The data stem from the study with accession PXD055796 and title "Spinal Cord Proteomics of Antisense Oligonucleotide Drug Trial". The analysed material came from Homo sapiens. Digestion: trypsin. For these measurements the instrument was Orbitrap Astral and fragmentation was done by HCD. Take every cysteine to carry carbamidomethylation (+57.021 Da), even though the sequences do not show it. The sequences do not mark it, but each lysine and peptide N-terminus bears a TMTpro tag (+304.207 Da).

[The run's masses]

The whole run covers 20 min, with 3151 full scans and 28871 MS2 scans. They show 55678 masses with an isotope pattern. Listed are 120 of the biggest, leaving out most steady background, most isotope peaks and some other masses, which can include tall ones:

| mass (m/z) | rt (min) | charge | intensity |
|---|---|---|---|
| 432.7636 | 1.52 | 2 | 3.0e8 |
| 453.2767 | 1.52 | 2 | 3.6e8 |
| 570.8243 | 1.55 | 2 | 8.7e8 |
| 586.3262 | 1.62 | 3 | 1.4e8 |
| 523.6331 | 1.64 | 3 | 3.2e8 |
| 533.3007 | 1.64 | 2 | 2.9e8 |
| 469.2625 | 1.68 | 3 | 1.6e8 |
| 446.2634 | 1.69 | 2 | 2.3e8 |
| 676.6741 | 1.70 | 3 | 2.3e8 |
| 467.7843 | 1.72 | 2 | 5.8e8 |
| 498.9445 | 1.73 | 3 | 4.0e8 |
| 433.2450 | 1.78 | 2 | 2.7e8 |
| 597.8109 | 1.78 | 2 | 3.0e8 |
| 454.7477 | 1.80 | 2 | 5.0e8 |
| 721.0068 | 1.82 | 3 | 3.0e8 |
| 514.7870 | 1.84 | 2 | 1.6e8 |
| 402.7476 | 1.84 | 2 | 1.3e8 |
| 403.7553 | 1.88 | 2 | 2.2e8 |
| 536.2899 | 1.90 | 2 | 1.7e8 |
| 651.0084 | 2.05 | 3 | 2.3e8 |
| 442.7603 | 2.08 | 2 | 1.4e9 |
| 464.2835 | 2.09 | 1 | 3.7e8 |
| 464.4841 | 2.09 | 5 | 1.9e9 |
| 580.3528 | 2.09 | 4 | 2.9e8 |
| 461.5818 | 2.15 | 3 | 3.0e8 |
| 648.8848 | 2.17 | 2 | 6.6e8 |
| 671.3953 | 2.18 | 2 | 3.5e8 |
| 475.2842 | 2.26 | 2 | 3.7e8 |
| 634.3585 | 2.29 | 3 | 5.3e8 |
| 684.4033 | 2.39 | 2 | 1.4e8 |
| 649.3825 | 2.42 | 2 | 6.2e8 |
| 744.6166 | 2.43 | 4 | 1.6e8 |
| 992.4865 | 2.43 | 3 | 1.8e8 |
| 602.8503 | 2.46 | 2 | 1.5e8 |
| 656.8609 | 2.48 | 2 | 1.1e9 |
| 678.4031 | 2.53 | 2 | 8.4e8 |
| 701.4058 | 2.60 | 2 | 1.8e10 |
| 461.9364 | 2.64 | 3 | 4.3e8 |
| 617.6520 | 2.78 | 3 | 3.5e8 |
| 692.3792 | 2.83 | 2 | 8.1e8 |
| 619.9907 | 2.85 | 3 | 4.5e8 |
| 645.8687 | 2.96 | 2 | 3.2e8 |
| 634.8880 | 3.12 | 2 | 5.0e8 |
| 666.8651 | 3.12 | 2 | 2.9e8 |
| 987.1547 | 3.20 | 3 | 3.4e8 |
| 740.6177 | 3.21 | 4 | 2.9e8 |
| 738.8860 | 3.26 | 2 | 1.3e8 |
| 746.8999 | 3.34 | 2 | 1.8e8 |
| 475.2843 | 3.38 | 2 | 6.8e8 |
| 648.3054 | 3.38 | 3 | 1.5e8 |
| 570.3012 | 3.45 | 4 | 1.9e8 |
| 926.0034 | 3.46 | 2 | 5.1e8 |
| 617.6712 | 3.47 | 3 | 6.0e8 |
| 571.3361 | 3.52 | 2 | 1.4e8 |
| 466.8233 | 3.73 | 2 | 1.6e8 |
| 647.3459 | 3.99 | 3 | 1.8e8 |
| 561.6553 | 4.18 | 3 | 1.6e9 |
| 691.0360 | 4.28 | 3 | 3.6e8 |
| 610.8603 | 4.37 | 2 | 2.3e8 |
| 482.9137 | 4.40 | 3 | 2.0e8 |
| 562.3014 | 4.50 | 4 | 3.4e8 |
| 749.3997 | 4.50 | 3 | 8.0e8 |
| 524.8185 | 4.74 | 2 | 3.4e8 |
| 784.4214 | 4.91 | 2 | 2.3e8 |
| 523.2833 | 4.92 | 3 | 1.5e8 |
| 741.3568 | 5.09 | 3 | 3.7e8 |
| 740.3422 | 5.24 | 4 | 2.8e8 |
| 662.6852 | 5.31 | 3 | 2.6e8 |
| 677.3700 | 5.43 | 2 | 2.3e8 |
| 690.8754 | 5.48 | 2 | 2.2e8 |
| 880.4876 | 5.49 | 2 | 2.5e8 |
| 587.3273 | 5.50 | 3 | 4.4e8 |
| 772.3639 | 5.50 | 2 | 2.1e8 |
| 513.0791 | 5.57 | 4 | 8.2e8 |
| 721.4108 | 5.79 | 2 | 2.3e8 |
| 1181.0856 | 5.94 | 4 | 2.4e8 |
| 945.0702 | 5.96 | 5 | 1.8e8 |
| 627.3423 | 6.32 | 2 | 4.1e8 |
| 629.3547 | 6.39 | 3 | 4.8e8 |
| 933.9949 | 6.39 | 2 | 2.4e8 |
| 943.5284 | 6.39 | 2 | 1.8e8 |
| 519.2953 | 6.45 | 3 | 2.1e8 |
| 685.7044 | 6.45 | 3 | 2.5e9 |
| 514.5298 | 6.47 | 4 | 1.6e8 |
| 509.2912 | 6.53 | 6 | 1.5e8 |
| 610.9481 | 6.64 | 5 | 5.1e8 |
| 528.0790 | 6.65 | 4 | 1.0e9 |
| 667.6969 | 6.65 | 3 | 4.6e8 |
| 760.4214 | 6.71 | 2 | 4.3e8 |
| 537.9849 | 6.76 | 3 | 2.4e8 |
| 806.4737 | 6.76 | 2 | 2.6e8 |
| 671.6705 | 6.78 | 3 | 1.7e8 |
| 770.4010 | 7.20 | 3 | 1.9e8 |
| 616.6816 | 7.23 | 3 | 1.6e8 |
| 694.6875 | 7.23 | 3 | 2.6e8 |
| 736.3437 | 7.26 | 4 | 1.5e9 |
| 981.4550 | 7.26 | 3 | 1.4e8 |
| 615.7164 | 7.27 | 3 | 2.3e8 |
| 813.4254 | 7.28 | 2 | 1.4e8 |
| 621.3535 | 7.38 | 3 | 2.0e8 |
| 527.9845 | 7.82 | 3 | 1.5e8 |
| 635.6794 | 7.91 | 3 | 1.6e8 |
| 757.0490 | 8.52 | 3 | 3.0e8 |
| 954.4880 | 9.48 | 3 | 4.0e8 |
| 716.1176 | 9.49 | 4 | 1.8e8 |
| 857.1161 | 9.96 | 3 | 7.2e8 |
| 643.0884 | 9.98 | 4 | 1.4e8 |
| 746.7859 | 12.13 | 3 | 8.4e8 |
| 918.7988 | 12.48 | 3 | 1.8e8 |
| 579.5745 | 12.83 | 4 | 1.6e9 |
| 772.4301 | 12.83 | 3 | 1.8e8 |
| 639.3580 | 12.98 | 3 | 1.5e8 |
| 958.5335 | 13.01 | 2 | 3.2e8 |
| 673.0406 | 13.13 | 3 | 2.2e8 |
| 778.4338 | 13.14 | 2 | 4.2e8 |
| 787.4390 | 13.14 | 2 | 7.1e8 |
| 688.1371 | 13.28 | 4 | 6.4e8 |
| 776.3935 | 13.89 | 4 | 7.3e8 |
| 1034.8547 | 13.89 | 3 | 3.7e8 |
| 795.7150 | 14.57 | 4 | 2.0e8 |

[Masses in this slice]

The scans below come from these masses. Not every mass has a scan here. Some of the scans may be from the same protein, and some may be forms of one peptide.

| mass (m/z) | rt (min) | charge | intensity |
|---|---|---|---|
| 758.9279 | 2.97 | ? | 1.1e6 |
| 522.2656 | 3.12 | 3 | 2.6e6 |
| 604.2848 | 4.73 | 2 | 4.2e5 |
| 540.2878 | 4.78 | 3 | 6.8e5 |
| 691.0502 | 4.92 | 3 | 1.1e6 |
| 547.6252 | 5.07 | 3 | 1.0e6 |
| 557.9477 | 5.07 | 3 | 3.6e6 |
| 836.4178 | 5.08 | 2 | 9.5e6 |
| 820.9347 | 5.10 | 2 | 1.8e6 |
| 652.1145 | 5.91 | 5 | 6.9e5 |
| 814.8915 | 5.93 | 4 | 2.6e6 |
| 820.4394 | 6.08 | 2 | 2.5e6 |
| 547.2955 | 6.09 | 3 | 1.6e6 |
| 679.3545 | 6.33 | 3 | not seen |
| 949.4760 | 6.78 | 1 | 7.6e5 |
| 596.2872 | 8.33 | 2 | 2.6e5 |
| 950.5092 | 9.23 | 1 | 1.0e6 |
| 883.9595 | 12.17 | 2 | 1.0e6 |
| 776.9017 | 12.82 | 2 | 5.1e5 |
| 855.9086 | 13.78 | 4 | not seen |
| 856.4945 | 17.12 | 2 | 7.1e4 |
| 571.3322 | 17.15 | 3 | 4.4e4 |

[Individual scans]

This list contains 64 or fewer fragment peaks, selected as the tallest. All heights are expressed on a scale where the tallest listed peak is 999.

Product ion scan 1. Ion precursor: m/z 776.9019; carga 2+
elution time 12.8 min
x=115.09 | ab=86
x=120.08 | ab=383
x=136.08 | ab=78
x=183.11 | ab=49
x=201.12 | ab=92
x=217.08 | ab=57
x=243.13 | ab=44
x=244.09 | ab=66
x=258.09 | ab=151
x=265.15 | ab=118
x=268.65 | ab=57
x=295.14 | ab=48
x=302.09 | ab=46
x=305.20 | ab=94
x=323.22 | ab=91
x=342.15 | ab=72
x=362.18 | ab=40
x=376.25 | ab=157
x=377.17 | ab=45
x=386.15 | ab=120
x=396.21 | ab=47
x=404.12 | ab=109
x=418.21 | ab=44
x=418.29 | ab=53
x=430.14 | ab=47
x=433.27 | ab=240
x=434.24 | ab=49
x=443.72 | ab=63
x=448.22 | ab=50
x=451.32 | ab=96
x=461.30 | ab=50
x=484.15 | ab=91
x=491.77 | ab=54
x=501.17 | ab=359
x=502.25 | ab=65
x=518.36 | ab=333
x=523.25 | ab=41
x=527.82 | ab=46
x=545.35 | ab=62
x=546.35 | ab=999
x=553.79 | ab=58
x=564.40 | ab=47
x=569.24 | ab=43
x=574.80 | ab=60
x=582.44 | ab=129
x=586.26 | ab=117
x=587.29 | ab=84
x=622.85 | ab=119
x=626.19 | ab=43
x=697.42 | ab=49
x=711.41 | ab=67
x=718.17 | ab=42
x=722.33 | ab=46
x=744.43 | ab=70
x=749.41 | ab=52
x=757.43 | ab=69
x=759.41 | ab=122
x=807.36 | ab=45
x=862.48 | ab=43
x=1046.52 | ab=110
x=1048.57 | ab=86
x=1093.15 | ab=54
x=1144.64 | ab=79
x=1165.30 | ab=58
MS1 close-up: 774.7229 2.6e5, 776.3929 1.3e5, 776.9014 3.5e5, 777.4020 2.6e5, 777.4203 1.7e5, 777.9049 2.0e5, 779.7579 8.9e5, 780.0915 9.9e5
Peptide: AGLPCQDLEFV
Estimated confidence: 95%
Source protein: Succinate dehydrogenase [ubiquinone] flavoprotein subunit, mitochondrial (SDHA, P31040)
Peak assignments:
120.08  imm F
265.15  y2
376.25  b1
386.15  internal-PCQ
404.12  internal-CQD
433.27  b2
501.17  internal-PCQD
518.36  a3
546.35  b3
1046.52  b7

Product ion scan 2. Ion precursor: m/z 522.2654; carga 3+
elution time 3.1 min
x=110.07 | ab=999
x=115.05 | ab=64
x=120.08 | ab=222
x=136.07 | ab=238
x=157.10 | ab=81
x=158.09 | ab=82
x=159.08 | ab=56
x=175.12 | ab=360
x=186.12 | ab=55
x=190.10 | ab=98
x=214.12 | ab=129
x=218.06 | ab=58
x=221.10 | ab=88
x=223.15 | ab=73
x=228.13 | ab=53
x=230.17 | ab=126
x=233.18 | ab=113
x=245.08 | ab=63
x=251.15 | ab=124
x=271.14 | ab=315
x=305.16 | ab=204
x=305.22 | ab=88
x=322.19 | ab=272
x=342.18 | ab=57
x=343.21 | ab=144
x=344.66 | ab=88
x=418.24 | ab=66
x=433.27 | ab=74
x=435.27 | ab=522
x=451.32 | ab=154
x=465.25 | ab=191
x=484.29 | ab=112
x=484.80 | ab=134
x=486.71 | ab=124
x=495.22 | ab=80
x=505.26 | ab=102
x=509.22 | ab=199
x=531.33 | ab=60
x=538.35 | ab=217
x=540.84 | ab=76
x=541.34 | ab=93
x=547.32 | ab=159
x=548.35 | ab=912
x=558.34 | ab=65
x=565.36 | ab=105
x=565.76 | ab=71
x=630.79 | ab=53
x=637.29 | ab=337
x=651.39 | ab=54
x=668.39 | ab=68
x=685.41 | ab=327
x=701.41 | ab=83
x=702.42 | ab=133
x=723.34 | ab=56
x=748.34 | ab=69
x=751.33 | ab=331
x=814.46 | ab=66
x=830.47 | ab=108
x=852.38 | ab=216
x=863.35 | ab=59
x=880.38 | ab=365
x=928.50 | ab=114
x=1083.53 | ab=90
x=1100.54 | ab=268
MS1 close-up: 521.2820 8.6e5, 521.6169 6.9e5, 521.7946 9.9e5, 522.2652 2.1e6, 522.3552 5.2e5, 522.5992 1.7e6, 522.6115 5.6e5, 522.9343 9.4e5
Peptide: CGDNEHLIFR
Estimated confidence: 99%
Source protein: Disabled homolog 2-interacting protein (DAB2IP, Q5VWQ8)
Peak assignments:
110.07  imm H
120.08  imm F
158.09  y1-17
175.12  y1
223.15  internal-HL-28
251.15  internal-HL
305.16  y2-17
305.22  intact tag
322.19  y2
343.21  y5(2+)
418.24  y3-17
435.27  y3
465.25  b1
509.22  b6(2+)
531.33  y4-17
548.35  y4
565.76  b7(2+)
637.29  b3
668.39  y5-17
685.41  y5
723.34  a4
751.33  b4
814.46  y6
852.38  a5
863.35  b5-17
880.38  b5
928.50  y7
1083.53  y9-17
1100.54  y9

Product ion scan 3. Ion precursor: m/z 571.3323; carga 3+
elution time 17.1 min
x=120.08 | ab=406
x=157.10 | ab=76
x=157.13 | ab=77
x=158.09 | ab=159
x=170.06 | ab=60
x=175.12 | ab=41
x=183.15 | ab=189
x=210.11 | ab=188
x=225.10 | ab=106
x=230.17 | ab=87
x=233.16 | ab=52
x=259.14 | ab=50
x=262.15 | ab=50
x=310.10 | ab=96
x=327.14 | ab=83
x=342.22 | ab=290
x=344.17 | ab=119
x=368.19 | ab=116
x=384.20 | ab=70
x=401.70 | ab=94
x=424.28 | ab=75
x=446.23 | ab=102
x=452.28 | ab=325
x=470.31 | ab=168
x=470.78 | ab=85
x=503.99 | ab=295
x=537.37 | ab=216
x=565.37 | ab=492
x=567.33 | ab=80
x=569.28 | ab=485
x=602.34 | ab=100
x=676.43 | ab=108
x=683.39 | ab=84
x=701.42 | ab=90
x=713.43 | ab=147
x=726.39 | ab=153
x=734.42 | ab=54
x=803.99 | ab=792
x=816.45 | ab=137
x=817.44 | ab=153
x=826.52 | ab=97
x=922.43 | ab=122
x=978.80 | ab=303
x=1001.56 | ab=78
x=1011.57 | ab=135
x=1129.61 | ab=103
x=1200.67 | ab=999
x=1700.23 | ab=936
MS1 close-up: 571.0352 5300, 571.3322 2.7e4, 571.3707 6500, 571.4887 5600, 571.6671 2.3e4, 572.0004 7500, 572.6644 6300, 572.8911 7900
Peptide: FLFLADVLQWR
Estimated confidence: 99%
Source protein: Disco-interacting protein 2 homolog A (DIP2A, Q14689)
Peak assignments:
120.08  imm F
158.09  y1-17
175.12  y1
344.17  y2-17
424.28  a1
452.28  b1
537.37  a2
565.37  b2
602.34  y4
701.42  y5
816.45  y6
1011.57  b6
1129.61  y9-18

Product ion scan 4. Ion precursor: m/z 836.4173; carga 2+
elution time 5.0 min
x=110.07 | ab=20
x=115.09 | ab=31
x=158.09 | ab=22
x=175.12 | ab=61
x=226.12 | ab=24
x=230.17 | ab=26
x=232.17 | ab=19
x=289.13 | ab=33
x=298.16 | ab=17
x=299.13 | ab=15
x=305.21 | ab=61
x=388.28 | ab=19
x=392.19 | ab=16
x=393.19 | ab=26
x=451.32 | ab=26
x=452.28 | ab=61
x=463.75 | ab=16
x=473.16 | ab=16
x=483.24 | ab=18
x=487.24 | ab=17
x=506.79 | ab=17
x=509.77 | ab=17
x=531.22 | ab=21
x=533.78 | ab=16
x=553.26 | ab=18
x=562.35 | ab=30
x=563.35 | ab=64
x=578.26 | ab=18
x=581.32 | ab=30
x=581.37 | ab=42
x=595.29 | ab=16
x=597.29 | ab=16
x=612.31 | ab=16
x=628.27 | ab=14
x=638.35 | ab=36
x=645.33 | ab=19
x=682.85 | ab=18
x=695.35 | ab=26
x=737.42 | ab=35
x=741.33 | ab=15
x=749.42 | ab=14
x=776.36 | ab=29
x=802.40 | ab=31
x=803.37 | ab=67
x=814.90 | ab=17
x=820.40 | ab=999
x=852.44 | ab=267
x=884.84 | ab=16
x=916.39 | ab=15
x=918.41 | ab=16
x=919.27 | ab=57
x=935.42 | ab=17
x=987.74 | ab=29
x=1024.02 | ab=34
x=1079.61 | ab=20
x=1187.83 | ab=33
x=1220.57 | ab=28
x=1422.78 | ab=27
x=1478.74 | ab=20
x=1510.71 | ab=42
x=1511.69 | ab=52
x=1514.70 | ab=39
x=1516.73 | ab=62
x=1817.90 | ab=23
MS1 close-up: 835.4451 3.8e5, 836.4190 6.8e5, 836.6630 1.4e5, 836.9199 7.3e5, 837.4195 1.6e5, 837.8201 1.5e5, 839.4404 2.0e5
Peptide: FEGVDPQTTSMR
Estimated confidence: 99%
Source protein: Rab GDP dissociation inhibitor alpha (GDI1, P31150)
Peak assignments:
158.09  y1-17
175.12  y1
226.12  internal-PQ
289.13  y2-17
305.21  intact tag
393.19  y3
452.28  b1
578.26  y5-17
581.32  b2
595.29  y5
638.35  b3
737.42  b4
802.40  y7-18
803.37  y7-17
820.40  y7
852.44  b5
918.41  y8-17
935.42  y8
1220.57  y11

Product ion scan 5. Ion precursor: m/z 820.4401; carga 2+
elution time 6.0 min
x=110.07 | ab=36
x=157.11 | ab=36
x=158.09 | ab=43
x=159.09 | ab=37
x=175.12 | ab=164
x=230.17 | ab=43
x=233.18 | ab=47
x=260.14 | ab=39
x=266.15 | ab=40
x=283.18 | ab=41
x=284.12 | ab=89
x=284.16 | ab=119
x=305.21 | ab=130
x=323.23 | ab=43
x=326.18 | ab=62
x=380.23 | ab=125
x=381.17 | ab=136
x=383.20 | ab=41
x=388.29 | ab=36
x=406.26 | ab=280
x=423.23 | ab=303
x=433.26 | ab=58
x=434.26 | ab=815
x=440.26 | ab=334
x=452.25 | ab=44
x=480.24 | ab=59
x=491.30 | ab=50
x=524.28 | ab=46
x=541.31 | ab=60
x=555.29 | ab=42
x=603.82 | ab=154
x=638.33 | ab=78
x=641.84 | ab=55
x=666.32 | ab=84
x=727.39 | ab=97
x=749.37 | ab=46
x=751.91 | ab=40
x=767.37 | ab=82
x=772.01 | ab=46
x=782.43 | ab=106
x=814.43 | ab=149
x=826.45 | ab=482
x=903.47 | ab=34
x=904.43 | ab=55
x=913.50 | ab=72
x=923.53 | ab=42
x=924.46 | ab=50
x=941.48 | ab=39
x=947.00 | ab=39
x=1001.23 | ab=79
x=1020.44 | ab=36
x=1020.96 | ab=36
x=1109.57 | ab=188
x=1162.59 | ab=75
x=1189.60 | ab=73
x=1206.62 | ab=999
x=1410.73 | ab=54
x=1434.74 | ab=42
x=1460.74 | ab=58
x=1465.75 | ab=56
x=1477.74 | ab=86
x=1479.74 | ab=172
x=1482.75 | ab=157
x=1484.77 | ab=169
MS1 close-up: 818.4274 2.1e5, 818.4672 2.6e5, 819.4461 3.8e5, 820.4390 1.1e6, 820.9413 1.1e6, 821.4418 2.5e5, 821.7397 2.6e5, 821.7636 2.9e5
Peptide: EPPADVWTPPAR
Estimated confidence: 99%
Source protein: E3 ubiquitin/ISG15 ligase TRIM25 (TRIM25, Q14258)
Peak assignments:
157.11  y1-18
158.09  y1-17
159.09  imm W
175.12  y1
266.15  internal-PPA
284.12  internal-PAD
305.21  intact tag
326.18  y3-17
381.17  internal-PPAD
406.26  a1
423.23  y4-17
434.26  b1
440.26  y4
480.24  internal-PPADV
524.28  y5-17
541.31  y5
555.29  y10(2+)
603.82  y11(2+)
666.32  internal-PPADVW
727.39  y6
814.43  b5
826.45  y7
913.50  b6
924.46  y8-17
941.48  y8
1109.57  y10
1189.60  y11-17
1206.62  y11
1465.75  b11

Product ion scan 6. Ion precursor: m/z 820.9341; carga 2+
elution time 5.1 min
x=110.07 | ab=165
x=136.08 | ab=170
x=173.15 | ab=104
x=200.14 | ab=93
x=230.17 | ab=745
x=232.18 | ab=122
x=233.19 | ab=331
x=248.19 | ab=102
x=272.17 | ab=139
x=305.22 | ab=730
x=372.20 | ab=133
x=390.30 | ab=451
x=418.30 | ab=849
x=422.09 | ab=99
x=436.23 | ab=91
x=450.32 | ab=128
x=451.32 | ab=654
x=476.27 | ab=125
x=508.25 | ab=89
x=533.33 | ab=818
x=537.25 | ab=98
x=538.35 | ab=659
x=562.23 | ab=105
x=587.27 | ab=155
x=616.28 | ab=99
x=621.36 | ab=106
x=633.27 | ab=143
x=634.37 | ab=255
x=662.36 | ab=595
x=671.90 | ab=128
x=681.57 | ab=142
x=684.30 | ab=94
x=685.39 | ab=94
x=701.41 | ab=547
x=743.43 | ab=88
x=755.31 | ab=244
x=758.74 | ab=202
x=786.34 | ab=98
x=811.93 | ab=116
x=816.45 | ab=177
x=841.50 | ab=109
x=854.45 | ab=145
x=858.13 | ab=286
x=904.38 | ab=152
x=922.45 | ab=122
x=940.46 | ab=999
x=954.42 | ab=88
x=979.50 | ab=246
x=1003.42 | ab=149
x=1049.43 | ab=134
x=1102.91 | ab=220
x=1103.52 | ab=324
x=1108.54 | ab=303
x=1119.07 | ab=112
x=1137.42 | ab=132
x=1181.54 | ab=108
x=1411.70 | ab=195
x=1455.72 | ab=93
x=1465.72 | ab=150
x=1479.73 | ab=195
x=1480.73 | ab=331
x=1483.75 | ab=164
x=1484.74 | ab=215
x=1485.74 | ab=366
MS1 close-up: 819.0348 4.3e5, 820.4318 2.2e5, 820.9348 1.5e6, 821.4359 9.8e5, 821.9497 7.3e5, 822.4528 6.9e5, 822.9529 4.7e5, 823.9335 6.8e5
Peptide: IDEYDYSK
Estimated confidence: 99%
Source protein: Succinate dehydrogenase [ubiquinone] flavoprotein subunit, mitochondrial (SDHA, P31040)
Peak assignments:
136.08  imm Y
305.22  intact tag
390.30  a1
418.30  b1
451.32  y1
533.33  b2
538.35  y2
634.37  a3
662.36  b3
701.41  y3
811.93  parent-18(2+)
816.45  y4
922.45  b5-18
940.46  b5
979.50  y5
1103.52  b6
1108.54  y6

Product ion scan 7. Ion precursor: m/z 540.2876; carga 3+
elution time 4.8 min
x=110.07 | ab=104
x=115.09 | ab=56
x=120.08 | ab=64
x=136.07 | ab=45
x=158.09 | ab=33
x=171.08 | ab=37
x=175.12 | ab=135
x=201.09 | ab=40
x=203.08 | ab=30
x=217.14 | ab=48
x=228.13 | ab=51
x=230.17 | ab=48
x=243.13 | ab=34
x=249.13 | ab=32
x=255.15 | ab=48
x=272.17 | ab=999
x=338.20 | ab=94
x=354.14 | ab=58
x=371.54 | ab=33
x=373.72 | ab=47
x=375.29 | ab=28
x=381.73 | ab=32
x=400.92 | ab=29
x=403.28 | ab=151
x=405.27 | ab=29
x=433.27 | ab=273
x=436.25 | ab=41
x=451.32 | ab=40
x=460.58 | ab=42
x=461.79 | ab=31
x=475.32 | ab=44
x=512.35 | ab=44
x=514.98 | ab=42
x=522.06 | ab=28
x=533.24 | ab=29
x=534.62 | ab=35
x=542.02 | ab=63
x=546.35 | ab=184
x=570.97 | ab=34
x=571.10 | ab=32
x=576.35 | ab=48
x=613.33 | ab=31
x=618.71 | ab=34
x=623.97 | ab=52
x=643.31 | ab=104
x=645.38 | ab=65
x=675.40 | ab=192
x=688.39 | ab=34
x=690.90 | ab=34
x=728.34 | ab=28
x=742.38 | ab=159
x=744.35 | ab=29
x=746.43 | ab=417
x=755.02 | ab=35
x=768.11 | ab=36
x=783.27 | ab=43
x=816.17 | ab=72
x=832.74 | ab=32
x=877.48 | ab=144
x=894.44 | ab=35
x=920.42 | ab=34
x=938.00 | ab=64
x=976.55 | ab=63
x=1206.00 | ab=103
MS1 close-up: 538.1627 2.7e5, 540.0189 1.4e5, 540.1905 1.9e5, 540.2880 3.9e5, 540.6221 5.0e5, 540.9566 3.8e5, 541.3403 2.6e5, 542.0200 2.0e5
Peptide: QLEAMVQQDPR
Estimated confidence: 99%
Source protein: Trafficking protein particle complex subunit 12 (TRAPPC12, Q8WVT3)
Peak assignments:
158.09  y1-17
175.12  y1
201.09  internal-EA
203.08  internal-AM
228.13  internal-VQ
243.13  internal-LE
249.13  y4-18(2+)
255.15  y2-17
272.17  y2
433.27  b1
534.62  parent-17(3+)
546.35  b2
643.31  y5
675.40  b3
742.38  y6
746.43  b4
877.48  b5
976.55  b6

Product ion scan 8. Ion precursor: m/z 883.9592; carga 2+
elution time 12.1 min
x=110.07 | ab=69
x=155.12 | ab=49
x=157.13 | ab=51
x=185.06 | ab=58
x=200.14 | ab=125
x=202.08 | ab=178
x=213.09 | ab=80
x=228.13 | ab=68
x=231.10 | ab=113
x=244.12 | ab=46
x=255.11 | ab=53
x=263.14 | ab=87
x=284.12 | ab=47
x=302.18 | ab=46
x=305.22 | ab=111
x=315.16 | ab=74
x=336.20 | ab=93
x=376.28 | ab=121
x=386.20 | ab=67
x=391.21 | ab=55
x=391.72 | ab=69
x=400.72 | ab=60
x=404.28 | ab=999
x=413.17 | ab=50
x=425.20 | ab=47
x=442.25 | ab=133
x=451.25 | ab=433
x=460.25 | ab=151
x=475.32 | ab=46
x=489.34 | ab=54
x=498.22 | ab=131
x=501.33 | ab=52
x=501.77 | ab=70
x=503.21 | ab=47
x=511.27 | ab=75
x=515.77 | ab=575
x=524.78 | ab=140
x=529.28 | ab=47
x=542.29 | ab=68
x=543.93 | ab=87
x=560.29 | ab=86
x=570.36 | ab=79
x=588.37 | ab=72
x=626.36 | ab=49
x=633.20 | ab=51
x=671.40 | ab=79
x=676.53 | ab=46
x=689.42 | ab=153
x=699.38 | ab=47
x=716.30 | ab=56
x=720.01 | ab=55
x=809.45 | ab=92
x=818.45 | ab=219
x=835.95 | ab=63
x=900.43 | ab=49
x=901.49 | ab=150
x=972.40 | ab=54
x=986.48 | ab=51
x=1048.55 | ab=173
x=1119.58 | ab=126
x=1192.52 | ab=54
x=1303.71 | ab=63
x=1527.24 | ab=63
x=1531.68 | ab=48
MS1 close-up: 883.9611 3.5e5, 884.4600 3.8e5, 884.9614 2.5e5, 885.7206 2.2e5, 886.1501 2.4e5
Peptide: VPSTETEALASNLM
Estimated confidence: 99%
Source protein: Rab GDP dissociation inhibitor alpha (GDI1, P31150)
Peak assignments:
263.14  y2
305.22  intact tag
315.16  internal-SNL
376.28  a1
386.20  internal-LASN
404.28  b1
501.33  b2
570.36  b3-18
588.37  b3
671.40  b4-18
689.42  b4
818.45  b5
901.49  b6-18
1048.55  b7
1119.58  b8
1303.71  b10

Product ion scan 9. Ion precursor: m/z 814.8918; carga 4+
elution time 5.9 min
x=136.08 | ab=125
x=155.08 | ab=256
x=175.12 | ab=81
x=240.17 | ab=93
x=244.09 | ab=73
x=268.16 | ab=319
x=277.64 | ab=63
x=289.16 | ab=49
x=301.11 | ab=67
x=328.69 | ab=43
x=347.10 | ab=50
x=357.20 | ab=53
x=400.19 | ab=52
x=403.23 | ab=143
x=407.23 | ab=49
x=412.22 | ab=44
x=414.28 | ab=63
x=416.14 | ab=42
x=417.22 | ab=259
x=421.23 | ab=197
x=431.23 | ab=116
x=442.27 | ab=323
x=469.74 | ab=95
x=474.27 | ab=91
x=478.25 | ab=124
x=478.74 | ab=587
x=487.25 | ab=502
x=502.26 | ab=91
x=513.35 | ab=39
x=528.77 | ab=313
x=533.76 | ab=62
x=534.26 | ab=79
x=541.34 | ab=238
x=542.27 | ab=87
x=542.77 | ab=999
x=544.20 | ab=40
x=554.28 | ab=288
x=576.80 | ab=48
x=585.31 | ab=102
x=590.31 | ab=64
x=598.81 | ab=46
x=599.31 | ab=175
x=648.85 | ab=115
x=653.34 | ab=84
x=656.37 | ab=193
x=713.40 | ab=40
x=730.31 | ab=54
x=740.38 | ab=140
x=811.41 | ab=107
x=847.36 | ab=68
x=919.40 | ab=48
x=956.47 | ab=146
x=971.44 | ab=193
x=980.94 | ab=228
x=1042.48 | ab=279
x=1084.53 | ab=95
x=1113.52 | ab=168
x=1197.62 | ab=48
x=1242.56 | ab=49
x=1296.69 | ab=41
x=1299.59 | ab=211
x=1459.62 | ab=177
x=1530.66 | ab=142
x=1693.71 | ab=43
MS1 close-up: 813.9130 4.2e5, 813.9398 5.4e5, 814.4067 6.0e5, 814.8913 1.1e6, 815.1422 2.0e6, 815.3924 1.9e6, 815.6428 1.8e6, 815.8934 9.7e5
Peptide: HVN(+0.98)GQDQIVPGLYACGEAACASVHGANR
Estimated confidence: 99%
Source protein: Succinate dehydrogenase [ubiquinone] flavoprotein subunit, mitochondrial (SDHA, P31040)
Peak assignments:
136.08  imm Y
155.08  internal-PG
175.12  y1
244.09  internal-QD
268.16  internal-PGL
277.64  y5(2+)
289.16  y2
301.11  internal-N(+0.98)GQ
328.69  b3(2+)
347.10  internal-CGE
357.20  b4(2+)
400.19  y4-17
412.22  b5-18(2+)
414.28  a1
416.14  internal-N(+0.98)GQD
417.22  y4
421.23  b5(2+)
431.23  internal-PGLY
442.27  b1
469.74  b6-18(2+)
478.74  b6(2+)
502.26  internal-PGLYA
513.35  a2
533.76  b7-18(2+)
534.26  b7-17(2+)
541.34  b2
542.77  b7(2+)
554.28  y5
590.31  b8-18(2+)
599.31  b8(2+)
648.85  b9(2+)
653.34  y6
656.37  b3
713.40  b4
730.31  y14(2+)
740.38  y7
811.41  y8
847.36  y16(2+)
956.47  b6
971.44  y9
980.94  y19(2+)
1042.48  y10
1084.53  b7
1113.52  y11
1197.62  b8
1242.56  y12
1296.69  b9
1299.59  y13
1459.62  y14
1530.66  y15
1693.71  y16

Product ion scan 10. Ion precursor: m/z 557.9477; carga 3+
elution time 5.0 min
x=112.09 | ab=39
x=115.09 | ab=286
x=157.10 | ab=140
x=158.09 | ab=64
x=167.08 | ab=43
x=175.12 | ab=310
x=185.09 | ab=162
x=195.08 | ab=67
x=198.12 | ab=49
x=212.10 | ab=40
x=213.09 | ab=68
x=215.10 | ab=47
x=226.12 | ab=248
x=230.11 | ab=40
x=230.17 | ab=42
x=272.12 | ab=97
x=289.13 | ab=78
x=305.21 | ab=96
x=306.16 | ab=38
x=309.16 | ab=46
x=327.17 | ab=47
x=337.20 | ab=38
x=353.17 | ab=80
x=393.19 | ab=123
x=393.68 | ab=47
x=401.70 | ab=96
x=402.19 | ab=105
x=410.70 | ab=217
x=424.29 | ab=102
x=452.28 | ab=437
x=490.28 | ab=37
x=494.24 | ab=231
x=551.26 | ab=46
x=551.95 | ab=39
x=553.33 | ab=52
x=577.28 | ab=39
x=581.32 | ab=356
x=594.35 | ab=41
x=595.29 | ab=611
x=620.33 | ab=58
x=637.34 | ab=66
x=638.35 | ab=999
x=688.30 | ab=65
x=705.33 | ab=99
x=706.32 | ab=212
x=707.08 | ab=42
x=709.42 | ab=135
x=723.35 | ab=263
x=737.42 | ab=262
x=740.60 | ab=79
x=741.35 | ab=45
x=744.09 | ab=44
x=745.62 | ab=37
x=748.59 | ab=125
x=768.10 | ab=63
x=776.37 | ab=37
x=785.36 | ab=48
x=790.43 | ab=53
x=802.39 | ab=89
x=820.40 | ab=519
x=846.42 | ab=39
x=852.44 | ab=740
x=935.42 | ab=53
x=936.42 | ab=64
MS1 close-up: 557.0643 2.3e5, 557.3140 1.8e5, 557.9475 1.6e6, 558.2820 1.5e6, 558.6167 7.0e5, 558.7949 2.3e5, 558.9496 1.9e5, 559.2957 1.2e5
Same neutral mass as scan 4, in a different charge state and at about the same time. Recurring here: that scan's b3, b4, b5, y1, y3, y5, y7 and y8.
Peptide: FEGVDPQTTSMR
Estimated confidence: 99%
Source protein: Rab GDP dissociation inhibitor alpha (GDI1, P31150)
Peak assignments:
112.09  imm R-17
157.10  internal-GV
158.09  y1-17
175.12  y1
185.09  internal-DP-28
198.12  internal-PQ-28
212.10  internal-QT-18
213.09  internal-DP
215.10  internal-VD
226.12  internal-PQ
230.11  internal-QT
272.12  internal-GVD
289.13  y2-17
305.21  intact tag
306.16  y2
309.16  internal-PQT-18
327.17  internal-PQT
353.17  y6-18(2+)
393.19  y3
401.70  y7-18(2+)
402.19  y7-17(2+)
410.70  y7(2+)
424.29  a1
452.28  b1
494.24  y4
551.95  parent-18(3+)
553.33  a2
577.28  y5-18
581.32  b2
595.29  y5
620.33  b3-18
638.35  b3
705.33  y6-18
706.32  y6-17
709.42  a4
723.35  y6
737.42  b4
802.39  y7-18
820.40  y7
852.44  b5
935.42  y8

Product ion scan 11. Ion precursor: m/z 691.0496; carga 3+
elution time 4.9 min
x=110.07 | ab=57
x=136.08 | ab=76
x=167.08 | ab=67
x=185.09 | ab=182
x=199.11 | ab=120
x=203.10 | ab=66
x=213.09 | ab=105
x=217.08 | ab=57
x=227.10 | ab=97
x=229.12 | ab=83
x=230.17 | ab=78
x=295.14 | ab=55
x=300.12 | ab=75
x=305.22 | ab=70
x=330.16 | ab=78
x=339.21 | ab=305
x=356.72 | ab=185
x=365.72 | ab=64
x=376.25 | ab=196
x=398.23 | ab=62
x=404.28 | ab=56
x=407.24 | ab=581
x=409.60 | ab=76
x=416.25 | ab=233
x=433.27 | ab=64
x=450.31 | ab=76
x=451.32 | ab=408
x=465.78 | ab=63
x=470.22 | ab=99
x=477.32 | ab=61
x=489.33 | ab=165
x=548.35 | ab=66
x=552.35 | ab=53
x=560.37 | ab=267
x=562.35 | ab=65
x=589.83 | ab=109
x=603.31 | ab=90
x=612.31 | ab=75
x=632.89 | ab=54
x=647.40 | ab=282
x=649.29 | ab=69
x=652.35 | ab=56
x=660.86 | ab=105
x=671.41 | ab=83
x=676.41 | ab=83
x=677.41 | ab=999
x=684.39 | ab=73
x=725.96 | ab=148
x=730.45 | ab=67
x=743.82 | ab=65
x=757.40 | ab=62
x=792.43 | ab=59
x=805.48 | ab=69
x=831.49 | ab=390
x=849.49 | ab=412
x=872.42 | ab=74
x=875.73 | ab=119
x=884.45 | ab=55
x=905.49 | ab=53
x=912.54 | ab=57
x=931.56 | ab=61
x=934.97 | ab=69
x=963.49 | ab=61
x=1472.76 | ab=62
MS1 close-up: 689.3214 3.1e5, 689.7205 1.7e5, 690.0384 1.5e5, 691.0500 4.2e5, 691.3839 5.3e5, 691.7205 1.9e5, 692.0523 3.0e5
Peptide: AIASTTVETTDPEK
Estimated confidence: 99%
Source protein: Rab GDP dissociation inhibitor alpha (GDI1, P31150)
Peak assignments:
185.09  internal-DP-28
199.11  internal-PE-28
203.10  internal-TT
213.09  internal-DP
217.08  internal-TD
227.10  internal-PE
229.12  internal-VE
330.16  internal-TVE
339.21  y3(2+)
376.25  b1
451.32  y1
489.33  b2
560.37  b3
562.35  y2-18
603.31  y8-17(2+)
647.40  b4
677.41  y3
730.45  b5-18
792.43  y4
831.49  b6-18
849.49  b6

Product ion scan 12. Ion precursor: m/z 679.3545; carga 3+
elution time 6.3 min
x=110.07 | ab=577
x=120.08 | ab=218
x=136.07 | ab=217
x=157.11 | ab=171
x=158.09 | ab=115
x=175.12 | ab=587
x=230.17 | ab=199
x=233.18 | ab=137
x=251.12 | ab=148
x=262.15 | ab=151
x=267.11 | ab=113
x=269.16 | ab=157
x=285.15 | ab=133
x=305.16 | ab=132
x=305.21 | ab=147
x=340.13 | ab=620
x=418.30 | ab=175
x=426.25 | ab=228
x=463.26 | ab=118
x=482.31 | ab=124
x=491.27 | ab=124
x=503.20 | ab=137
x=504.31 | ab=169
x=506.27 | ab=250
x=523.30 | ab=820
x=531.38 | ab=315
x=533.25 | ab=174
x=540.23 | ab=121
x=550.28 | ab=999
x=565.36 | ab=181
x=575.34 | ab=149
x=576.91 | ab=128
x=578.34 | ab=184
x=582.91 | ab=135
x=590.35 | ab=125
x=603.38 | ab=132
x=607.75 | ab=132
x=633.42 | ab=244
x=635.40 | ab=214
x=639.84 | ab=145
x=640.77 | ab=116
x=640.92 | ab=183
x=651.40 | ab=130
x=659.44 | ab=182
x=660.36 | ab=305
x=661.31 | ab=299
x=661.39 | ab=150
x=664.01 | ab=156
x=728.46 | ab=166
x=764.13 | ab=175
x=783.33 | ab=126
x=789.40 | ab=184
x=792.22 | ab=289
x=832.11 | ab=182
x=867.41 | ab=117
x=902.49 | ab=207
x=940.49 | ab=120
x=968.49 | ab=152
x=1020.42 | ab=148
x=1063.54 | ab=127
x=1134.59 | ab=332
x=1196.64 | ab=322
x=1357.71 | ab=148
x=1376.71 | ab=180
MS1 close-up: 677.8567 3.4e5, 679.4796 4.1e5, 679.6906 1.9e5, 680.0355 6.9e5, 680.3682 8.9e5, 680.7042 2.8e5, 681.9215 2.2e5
Peptide: ILQCAEDIEHPPPGR
Estimated confidence: 99%
Source protein: Transgelin-3 (TAGLN3, Q9UI15)
Peak assignments:
110.07  imm H
157.11  y1-18
158.09  y1-17
175.12  y1
262.15  y5(2+)
305.21  intact tag
418.30  b1
426.25  y4
506.27  y5-17
523.30  y5
531.38  b2
659.44  b3
660.36  y6
789.40  y7
902.49  y8
1134.59  b7
1376.71  b9

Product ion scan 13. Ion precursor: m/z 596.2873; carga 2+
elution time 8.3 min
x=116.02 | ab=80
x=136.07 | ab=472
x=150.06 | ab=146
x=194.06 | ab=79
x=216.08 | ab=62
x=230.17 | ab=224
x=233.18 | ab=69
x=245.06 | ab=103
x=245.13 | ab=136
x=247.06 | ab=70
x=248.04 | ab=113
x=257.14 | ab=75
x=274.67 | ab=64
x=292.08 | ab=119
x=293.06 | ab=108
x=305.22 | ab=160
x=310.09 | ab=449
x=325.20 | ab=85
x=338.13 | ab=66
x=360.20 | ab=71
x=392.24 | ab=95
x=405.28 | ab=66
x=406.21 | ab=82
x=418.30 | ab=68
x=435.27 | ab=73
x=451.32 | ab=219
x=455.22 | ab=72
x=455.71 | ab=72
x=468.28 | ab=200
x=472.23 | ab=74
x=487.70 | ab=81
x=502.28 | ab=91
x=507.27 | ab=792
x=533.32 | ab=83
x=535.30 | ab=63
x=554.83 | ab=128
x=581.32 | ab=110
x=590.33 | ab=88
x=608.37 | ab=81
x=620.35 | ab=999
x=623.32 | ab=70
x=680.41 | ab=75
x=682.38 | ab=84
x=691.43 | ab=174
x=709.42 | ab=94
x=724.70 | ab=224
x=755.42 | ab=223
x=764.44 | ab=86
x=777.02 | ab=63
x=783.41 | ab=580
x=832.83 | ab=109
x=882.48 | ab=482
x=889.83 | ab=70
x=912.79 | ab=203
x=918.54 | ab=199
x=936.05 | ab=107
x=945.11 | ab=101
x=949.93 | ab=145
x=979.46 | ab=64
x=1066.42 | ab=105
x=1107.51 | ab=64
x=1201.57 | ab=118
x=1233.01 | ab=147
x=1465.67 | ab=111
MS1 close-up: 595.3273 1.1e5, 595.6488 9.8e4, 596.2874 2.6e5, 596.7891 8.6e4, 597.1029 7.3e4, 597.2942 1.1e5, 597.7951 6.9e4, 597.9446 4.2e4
Peptide: SDIYVCM
Estimated confidence: 99%
Source protein: Rab GDP dissociation inhibitor alpha (GDI1, P31150) (or a close relative)
Peak assignments:
136.07  imm Y
150.06  y1
292.08  y2-18
310.09  y2
392.24  b1
507.27  b2
620.35  b3
755.42  a4
783.41  b4
882.48  b5

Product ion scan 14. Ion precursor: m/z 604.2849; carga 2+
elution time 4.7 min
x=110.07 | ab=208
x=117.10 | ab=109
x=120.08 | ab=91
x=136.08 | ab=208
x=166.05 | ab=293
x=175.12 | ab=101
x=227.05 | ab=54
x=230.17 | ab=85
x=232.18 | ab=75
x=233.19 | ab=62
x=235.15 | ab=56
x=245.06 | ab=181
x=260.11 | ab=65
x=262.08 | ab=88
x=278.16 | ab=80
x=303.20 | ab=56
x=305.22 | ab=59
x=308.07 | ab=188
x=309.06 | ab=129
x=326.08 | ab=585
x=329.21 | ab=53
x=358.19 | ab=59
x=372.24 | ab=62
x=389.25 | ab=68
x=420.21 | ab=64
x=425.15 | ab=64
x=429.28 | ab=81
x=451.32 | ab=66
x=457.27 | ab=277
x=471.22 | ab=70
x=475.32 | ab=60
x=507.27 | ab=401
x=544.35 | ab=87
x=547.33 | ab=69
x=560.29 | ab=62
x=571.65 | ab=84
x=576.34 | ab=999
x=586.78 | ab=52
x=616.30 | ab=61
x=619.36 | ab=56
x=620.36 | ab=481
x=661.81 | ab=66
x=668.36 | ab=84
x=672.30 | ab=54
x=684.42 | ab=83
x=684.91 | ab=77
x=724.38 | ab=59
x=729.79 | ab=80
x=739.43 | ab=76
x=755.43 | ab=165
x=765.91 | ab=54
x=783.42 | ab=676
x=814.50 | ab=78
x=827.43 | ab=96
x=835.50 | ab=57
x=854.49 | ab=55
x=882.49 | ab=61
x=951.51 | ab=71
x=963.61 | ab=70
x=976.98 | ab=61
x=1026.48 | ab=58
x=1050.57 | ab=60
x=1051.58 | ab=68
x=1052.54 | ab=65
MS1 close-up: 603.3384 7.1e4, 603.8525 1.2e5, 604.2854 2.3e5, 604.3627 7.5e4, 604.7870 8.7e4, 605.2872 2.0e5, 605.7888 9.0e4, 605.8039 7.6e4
Compared with scan 13, the neutral mass is about 16.00 Da heavier. Recurring here: that scan's b2, b3, b4 and b5. Shifted by that mass: scan 13's y1 to 166.05, y2 to 326.08.
Peptide: SDIYVCM(+15.99)
Estimated confidence: 98%
Source protein: Rab GDP dissociation inhibitor alpha (GDI1, P31150) (or a close relative)
Peak assignments:
136.08  imm Y
166.05  y1
262.08  y2-64
305.22  intact tag
308.07  y2-18
326.08  y2
425.15  y3
507.27  b2
620.36  b3
755.43  a4
783.42  b4
854.49  a5
882.49  b5

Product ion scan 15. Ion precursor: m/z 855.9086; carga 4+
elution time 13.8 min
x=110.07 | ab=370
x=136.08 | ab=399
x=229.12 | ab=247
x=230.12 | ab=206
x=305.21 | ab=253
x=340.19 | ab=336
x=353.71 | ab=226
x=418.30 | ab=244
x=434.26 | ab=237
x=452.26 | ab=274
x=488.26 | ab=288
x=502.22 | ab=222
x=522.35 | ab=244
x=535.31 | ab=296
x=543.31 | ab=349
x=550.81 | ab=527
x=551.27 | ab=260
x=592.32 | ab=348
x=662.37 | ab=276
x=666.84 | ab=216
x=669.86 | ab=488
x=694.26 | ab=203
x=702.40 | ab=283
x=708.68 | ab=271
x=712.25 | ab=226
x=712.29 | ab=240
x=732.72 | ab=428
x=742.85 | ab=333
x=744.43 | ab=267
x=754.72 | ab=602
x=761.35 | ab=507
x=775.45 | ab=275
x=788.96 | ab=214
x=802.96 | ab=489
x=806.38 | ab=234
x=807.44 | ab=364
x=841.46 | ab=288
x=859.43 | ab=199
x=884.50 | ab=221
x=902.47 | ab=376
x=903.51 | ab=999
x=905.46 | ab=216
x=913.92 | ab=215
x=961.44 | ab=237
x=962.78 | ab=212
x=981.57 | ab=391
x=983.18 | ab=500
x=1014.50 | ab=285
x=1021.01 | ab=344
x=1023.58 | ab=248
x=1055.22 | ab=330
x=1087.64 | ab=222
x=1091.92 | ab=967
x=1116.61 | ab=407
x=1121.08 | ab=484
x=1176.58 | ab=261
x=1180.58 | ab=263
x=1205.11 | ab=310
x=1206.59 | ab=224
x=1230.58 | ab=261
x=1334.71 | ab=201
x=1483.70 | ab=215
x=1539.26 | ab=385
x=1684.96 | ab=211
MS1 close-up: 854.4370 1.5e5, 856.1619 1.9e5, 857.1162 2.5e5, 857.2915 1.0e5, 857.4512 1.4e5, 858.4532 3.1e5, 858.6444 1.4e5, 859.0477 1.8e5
Peptide: EEVLQYCQEMYPELQITNVMEANQR via the M+1 peak
Estimated confidence: 85%
Source protein: Amyloid beta precursor like protein 2 (APLP2, Q06481)
Peak assignments:
136.08  imm Y
305.21  intact tag
434.26  b1
488.26  y4
535.31  a2
662.37  b3
775.45  b4
903.51  b5
961.44  y8
1483.70  b9

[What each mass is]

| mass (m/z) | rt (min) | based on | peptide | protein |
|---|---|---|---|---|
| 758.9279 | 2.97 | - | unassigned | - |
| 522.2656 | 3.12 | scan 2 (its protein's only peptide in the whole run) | CGDNEHLIFR | DAB2IP (rests on one peptide) |
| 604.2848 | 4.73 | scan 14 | SDIYVCM(+15.99) | GDI1 (or a close relative) |
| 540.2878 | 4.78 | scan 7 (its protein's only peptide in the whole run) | QLEAMVQQDPR | TRAPPC12 (rests on one peptide) |
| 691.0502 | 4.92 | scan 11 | AIASTTVETTDPEK | GDI1 |
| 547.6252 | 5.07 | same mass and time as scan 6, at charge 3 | IDEYDYSK | SDHA |
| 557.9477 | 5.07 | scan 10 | FEGVDPQTTSMR | GDI1 |
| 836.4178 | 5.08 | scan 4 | FEGVDPQTTSMR | GDI1 |
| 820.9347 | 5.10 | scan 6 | IDEYDYSK | SDHA |
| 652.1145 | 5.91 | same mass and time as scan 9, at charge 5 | HVN(+0.98)GQDQIVPGLYACGEAACASVHGANR | SDHA |
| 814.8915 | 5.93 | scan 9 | HVN(+0.98)GQDQIVPGLYACGEAACASVHGANR | SDHA |
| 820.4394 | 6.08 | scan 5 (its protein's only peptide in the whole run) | EPPADVWTPPAR | TRIM25 (rests on one peptide) |
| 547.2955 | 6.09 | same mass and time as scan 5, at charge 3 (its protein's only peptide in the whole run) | EPPADVWTPPAR | TRIM25 (rests on one peptide) |
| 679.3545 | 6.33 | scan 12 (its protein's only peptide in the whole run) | ILQCAEDIEHPPPGR | TAGLN3 (rests on one peptide) |
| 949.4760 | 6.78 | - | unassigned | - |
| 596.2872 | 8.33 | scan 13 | SDIYVCM | GDI1 (or a close relative) |
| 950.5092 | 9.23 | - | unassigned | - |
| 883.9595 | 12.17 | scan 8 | VPSTETEALASNLM | GDI1 |
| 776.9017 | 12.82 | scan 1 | AGLPCQDLEFV | SDHA |
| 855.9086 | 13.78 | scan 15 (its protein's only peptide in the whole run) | EEVLQYCQEMYPELQITNVMEANQR via the M+1 peak | APLP2 (rests on one peptide) |
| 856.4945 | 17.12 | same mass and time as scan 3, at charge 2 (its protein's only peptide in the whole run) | FLFLADVLQWR | DIP2A (rests on one peptide) |
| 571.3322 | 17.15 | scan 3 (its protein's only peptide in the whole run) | FLFLADVLQWR | DIP2A (rests on one peptide) |

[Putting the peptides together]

- Scans 1, 6 and 9: 3 peptides of Succinate dehydrogenase [ubiquinone] flavoprotein subunit, mitochondrial (SDHA, P31040). These scans cover residues 283-293, 424-451 and 601-608 of its 664 residues.
- Scans 4, 8, 10, 11, 13 and 14: 4 peptides of Rab GDP dissociation inhibitor alpha (GDI1, P31150). These scans cover residues 119-132, 158-169, 330-336 and 351-364 of its 447 residues. 1 of the peptides could also come from a close relative.